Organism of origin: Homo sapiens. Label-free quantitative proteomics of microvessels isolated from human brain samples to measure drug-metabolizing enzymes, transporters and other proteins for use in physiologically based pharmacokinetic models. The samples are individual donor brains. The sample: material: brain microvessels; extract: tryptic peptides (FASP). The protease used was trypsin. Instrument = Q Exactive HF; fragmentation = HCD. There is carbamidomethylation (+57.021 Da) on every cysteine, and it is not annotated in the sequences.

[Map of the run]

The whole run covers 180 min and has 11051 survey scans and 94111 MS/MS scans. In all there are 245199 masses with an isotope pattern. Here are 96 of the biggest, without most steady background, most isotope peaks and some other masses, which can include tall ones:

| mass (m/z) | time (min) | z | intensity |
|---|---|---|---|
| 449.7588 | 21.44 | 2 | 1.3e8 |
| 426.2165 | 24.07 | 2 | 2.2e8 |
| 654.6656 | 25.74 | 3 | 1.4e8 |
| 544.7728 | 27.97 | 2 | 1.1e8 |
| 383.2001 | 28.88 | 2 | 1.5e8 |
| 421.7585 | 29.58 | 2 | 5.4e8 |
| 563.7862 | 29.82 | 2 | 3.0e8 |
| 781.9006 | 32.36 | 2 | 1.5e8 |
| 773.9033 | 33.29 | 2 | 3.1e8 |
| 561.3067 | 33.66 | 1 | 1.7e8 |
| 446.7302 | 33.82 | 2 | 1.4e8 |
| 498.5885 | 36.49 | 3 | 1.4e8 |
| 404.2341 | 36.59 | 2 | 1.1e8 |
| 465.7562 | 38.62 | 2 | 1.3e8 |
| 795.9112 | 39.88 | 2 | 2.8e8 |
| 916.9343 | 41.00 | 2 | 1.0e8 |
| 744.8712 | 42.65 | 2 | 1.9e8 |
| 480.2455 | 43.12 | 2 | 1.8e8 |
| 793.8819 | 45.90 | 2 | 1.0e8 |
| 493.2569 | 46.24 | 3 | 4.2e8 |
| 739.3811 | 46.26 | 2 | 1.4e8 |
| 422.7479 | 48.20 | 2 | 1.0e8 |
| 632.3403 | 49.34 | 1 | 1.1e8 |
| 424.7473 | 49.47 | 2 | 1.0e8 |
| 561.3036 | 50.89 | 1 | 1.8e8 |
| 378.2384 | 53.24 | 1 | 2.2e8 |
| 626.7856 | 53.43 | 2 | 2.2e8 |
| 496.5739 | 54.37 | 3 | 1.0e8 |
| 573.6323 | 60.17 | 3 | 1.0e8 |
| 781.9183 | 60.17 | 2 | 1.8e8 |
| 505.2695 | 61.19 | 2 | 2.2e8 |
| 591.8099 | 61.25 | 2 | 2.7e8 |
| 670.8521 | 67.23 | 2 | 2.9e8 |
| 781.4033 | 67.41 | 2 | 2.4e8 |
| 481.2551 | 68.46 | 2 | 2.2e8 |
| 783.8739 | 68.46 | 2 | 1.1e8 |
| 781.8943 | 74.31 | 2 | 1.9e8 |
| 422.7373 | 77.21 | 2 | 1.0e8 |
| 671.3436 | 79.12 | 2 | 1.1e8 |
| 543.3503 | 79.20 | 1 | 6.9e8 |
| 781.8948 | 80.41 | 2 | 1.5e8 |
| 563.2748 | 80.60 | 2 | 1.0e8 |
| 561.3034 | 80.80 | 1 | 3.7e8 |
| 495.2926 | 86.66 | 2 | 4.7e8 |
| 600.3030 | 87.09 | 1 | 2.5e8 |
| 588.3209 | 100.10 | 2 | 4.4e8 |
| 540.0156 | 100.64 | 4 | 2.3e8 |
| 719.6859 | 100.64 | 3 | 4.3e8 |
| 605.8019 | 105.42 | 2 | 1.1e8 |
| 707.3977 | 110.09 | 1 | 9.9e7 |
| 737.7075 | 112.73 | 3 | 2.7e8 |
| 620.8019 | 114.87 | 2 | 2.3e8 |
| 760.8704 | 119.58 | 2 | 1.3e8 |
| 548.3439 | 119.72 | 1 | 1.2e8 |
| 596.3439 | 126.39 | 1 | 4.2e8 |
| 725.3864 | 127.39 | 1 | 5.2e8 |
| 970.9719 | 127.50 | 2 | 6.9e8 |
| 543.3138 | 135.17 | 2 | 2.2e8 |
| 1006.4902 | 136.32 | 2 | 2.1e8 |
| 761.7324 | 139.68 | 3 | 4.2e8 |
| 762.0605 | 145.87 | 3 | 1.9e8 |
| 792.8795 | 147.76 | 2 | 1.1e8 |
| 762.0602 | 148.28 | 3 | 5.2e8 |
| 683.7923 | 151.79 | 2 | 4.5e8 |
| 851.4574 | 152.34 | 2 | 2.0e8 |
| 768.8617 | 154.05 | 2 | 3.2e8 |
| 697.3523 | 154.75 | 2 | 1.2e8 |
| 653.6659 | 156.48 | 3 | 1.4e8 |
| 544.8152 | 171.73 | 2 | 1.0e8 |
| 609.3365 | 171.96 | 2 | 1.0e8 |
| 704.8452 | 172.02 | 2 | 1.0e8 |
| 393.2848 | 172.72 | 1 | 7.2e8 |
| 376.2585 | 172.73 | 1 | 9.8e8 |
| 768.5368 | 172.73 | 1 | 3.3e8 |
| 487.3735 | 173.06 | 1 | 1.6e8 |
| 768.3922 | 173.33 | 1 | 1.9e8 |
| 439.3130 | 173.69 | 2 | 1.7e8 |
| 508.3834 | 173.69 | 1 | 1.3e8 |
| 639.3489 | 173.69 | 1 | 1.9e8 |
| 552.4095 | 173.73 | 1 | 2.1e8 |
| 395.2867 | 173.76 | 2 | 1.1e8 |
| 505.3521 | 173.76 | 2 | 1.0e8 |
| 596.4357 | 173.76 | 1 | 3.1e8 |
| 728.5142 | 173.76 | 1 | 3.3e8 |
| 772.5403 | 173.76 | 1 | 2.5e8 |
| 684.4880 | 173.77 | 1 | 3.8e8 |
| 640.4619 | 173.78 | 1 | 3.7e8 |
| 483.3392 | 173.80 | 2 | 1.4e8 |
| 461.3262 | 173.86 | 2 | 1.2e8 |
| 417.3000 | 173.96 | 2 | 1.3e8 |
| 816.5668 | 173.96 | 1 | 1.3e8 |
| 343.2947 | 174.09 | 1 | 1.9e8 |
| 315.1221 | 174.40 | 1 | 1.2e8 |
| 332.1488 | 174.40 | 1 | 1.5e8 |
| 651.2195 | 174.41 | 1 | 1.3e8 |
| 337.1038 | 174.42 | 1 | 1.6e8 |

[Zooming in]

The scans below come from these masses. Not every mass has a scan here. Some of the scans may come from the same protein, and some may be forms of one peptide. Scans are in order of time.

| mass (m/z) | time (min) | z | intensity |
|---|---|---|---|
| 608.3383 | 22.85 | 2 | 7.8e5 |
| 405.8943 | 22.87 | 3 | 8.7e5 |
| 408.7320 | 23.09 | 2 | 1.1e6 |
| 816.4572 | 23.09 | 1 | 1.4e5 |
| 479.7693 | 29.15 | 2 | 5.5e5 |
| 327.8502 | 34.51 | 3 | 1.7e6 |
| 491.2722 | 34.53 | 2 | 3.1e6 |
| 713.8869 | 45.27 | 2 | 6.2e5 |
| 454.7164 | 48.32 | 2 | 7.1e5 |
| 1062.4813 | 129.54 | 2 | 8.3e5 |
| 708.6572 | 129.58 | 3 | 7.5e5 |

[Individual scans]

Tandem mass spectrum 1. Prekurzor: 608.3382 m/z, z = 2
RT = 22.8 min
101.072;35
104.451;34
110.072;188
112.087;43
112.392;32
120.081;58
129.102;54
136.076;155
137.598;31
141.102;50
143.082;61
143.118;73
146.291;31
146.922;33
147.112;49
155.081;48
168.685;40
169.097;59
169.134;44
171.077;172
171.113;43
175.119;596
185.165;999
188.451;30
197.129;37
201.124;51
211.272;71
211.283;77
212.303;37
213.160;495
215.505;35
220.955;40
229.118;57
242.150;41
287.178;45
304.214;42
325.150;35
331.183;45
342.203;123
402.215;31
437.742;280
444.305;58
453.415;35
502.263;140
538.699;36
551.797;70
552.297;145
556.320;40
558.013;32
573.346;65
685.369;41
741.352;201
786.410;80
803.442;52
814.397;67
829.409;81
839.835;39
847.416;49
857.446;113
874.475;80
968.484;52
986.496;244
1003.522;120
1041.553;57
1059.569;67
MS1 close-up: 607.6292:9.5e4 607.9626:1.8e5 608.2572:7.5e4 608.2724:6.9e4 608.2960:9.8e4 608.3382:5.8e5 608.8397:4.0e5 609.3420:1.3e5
Candidates:
  LVEATEELRR (99%)
Assignments: {"a2": 185.165, "y1": 175.119, "b2": 213.160, "y7(2+)": 437.742, "y8-NH3": 986.496, "y8(2+)": 502.263, "b3": 342.203, "y8": 1003.522, "y7-NH3": 857.446, "y7": 874.475, "y6-NH3": 786.410, "y9(2+)": 551.797, "y4": 573.346, "y3": 444.305, "internal VE": 229.118, "b9": 1041.553, "y6": 803.442, "internal VE-CO": 201.124, "immonium R-NH3": 112.087, "y5-NH3": 685.369, "y4-NH3": 556.320}

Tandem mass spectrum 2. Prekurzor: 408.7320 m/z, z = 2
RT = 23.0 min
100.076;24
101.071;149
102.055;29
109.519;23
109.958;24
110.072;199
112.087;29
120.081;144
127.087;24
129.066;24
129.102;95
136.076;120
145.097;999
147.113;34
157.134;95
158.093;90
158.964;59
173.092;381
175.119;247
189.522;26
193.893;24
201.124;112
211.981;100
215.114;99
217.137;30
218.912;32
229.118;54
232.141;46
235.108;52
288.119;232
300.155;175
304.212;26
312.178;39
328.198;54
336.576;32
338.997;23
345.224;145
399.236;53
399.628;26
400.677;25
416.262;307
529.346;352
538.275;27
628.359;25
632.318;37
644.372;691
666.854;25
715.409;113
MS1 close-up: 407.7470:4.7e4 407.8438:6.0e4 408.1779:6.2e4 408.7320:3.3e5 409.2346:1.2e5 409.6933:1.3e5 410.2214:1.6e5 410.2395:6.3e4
Candidates:
  TADLALGR (99%)
Assignments: {"a2": 145.097, "y6": 644.372, "b2": 173.092, "y5": 529.346, "y4": 416.262, "y1": 175.119, "b3": 288.119, "internal ADL": 300.155, "y3": 345.224, "y7": 715.409, "internal DL-CO": 201.124, "y2-NH3": 215.114, "y1-NH3": 158.093, "internal DL": 229.118, "y3-NH3": 328.198, "y4-NH3": 399.236, "y2": 232.141, "immonium R-NH3": 112.087}

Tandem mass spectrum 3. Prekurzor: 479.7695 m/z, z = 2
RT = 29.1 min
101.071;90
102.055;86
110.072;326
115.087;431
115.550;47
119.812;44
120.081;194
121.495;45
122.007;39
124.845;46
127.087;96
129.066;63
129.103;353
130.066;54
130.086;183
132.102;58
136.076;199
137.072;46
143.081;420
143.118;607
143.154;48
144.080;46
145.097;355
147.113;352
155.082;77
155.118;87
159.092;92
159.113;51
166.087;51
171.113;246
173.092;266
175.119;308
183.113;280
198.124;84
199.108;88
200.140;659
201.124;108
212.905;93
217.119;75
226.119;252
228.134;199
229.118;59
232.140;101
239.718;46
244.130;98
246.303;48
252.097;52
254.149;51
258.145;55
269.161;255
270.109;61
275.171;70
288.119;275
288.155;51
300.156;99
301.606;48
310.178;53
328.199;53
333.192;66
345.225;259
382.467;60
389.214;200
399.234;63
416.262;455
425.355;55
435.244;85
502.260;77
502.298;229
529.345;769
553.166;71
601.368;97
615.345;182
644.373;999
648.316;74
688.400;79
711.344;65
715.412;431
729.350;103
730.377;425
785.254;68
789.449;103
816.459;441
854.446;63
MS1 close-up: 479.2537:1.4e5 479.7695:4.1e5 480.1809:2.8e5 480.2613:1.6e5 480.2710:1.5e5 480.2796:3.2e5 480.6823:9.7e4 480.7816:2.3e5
Against scan 2, this peptide measures about 142.07 Da heavier. Recurring here: that scan's y1, y2, y3, y4, y5, y6 and y7.
Candidates:
  AATADLALGR (99%)
Assignments: {"y6": 644.373, "y5": 529.345, "y4": 416.262, "y8": 816.459, "a2": 115.087, "y7": 715.412, "b2": 143.081, "y1": 175.119, "internal TAD": 288.119, "y3": 345.225, "b3-H2O": 226.119, "y2": 232.140, "internal ADL": 300.156, "b3": 244.130, "y9-H2O(2+)": 435.244, "y4-NH3": 399.234, "internal TAD-H2O": 270.109, "y3-NH3": 328.199}

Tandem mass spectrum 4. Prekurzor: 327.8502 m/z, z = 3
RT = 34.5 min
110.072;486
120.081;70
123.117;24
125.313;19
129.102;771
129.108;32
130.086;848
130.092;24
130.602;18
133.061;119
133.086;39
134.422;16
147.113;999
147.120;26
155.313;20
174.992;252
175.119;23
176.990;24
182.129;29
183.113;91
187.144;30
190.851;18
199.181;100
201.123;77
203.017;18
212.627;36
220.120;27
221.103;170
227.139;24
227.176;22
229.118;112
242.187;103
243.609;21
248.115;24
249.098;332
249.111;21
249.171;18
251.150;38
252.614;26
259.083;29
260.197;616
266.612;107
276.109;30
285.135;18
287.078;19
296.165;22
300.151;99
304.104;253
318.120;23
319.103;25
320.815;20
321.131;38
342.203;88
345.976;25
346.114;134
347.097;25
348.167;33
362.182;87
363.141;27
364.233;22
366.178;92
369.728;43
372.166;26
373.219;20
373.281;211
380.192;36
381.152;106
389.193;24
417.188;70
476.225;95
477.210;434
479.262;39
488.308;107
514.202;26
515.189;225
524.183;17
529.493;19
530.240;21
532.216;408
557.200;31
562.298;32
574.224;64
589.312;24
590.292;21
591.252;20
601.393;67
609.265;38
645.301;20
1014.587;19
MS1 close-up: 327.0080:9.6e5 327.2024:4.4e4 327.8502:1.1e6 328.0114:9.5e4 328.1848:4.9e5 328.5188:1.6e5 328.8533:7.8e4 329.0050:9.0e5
Candidates:
  DQHLDLLK (99%)
Assignments: {"y1": 147.113, "y1-NH3": 130.086, "y1-H2O": 129.102, "y2": 260.197, "immonium H": 110.072, "b4-NH3": 477.210, "y3": 373.281, "internal LD": 229.118, "y4": 488.308, "b3": 381.152, "y2-H2O": 242.187, "internal LL-CO": 199.181, "b4-H2O": 476.225, "internal HLD": 366.178, "internal LDL": 342.203, "internal LD-CO": 201.123, "y5": 601.393, "y6(2+)": 369.728, "internal HLDL": 479.262, "b5": 609.265, "internal HL": 251.150, "y3(2+)": 187.144, "b3-H2O": 363.141, "internal LL": 227.176, "b5-H2O": 591.252, "y2(2+)": 130.602}

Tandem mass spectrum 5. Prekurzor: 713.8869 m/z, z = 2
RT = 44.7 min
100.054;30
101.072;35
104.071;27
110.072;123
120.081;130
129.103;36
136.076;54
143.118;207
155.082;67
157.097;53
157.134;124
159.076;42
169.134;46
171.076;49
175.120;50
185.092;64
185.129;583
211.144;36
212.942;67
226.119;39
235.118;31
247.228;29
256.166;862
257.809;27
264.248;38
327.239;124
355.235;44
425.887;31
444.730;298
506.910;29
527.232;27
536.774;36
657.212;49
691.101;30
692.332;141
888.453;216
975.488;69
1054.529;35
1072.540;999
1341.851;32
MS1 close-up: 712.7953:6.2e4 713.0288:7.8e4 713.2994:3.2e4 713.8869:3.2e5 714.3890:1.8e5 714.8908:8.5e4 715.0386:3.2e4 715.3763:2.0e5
Candidates:
  ALAVPSPVSNSASAR (99%)
Assignments: {"y11": 1072.540, "b3": 256.166, "b2": 185.129, "y9(2+)": 444.730, "y9": 888.453, "y7": 692.332, "a2": 157.134, "a4": 327.239, "y10": 975.488, "internal PS": 185.092, "internal PS-CO": 157.097, "y1": 175.120, "b4": 355.235, "internal SA": 159.076, "y11(2+)": 536.774, "y11-H2O": 1054.529}

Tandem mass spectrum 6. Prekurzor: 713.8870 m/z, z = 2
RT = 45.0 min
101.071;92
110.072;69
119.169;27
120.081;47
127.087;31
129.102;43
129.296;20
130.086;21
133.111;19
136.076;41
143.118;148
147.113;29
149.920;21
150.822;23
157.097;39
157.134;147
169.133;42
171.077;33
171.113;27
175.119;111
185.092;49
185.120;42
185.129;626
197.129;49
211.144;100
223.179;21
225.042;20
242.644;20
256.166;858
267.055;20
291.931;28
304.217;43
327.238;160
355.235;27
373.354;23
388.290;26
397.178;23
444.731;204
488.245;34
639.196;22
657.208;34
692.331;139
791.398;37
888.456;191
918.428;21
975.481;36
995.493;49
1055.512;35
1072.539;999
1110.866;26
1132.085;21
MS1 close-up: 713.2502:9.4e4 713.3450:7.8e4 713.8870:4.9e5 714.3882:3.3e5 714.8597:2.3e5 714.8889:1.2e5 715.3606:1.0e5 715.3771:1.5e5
Same precursor as scan 5 and at about the same time. Shared peaks include scan 5's b3, b4, y1, y7, y9, y9(2+), y10 and y11.
Candidates:
  ALAVPSPVSNSASAR (99%)
Assignments: {"y11": 1072.539, "b3": 256.166, "b2": 185.129, "y9(2+)": 444.731, "y9": 888.456, "a4": 327.238, "internal AV-CO": 143.118, "a2": 157.134, "y7": 692.331, "y1": 175.119, "internal VP": 197.129, "internal PS": 185.092, "internal VP-CO": 169.133, "internal PS-CO": 157.097, "y8": 791.398, "y10": 975.481, "y11-NH3": 1055.512, "y10(2+)": 488.245, "b4": 355.235, "internal AV": 171.113}

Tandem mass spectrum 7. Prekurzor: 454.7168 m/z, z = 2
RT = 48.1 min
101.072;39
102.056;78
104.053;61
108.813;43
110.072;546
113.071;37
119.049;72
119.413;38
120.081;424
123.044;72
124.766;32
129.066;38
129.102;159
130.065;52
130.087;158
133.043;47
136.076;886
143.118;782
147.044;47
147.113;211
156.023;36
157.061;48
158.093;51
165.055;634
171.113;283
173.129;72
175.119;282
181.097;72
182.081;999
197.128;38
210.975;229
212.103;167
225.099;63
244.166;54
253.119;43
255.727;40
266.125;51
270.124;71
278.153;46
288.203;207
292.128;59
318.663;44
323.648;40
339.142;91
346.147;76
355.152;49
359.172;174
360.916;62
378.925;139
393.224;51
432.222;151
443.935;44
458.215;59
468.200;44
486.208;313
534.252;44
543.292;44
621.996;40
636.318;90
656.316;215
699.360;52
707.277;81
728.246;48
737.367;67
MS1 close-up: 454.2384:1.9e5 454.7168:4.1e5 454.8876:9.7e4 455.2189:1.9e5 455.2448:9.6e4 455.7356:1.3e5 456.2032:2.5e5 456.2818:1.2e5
Candidates:
  HSNFLGAY (95%)
Assignments: {"y1": 182.081, "immonium Y": 136.076, "immonium H": 110.072, "immonium F": 120.081, "b4": 486.208, "b6": 656.316, "internal NFLG": 432.222, "b3": 339.142, "b2": 225.099, "y3-H2O": 292.128, "a4": 458.215, "b4-H2O": 468.200, "y2": 253.119}

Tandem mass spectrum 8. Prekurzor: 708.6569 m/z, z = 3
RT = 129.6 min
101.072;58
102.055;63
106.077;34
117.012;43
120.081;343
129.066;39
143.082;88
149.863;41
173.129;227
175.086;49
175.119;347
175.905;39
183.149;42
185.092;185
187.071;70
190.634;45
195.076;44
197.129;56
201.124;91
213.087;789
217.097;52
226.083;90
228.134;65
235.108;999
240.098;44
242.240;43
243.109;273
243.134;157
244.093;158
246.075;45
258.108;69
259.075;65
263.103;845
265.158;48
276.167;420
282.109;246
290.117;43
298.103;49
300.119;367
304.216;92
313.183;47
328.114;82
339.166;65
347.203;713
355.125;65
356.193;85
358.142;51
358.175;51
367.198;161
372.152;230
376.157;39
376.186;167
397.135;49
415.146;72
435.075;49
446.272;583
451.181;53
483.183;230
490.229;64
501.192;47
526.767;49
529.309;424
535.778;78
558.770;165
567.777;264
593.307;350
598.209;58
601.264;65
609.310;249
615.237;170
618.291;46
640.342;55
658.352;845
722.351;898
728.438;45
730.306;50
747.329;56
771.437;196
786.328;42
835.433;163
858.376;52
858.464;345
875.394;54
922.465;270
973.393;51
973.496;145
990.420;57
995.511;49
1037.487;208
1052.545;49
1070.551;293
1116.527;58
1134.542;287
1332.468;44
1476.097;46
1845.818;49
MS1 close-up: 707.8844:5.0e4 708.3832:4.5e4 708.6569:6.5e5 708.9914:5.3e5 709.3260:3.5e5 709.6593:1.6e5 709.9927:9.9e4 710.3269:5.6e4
Candidates:
  DFLNQEGADPDSIEM[Oxidation]VATR (99%)
Assignments: {"a2": 235.108, "y6": 722.351, "y6-CH4SO": 658.352, "b2": 263.103, "internal DP": 213.087, "y3": 347.203, "y4": 446.272, "y5-CH4SO": 529.309, "y2": 276.167, "internal PDS": 300.119, "y5": 593.307, "y1": 175.119, "y8-CH4SO": 858.464, "immonium F": 120.081, "y10-CH4SO": 1070.551, "y10": 1134.542, "internal NQ": 243.109, "y8": 922.465, "y10(2+)": 567.777, "internal PDS-H2O": 282.109, "internal NQE": 372.152, "internal SI-CO": 173.129, "y9": 1037.487, "y7-CH4SO": 771.437, "internal DP-CO": 185.092, "b3": 376.186, "y10-H2O(2+)": 558.770, "y7": 835.433, "internal GAD": 244.093, "internal IE": 243.134, "y9-CH4SO": 973.496, "internal SI": 201.124, "internal LNQ": 356.193, "internal DPD": 328.114, "y10-CH4SO(2+)": 535.778, "internal DPDS": 415.146, "internal EG": 187.071, "internal QE": 258.108, "b5-NH3": 601.264, "internal LN": 228.134, "b4": 490.229, "immonium E": 102.055, "y10-H2O": 1116.527, "immonium Q": 101.072, "b9": 990.420, "b6": 747.329, "b8": 875.394, "b9-NH3": 973.393, "b3-H2O": 358.175, "b6-NH3": 730.306, "b5": 618.291, "internal QE-H2O": 240.098, "internal GA": 129.066}

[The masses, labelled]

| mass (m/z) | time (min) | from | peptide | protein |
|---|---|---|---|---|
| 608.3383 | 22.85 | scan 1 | LVEATEELRR | LAMB2 |
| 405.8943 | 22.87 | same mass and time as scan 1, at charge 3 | LVEATEELRR | LAMB2 |
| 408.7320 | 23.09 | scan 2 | TADLALGR | LAMB2 |
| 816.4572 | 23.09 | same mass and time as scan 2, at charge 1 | TADLALGR | LAMB2 |
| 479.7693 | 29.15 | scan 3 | AATADLALGR | LAMB2 |
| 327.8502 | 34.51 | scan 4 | DQHLDLLK | LAMB2 |
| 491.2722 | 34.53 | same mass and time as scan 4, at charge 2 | DQHLDLLK | LAMB2 |
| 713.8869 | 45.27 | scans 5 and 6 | ALAVPSPVSNSASAR | LAMB2 |
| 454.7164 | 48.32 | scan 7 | HSNFLGAY | LAMB2 |
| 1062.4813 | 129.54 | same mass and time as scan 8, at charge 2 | DFLNQEGADPDSIEM[Oxidation]VATR | LAMB2 |
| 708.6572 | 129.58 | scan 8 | DFLNQEGADPDSIEM[Oxidation]VATR | LAMB2 |

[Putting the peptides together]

- Scans 1, 2, 3, 4, 5, 6, 7 and 8: 7 peptides of Laminin subunit beta-2 (LAMB2, P55268). These scans cover residues 1258-1267, 1315-1330, 1351-1365, 1446-1455 and 1521-1539 of its 1798 residues.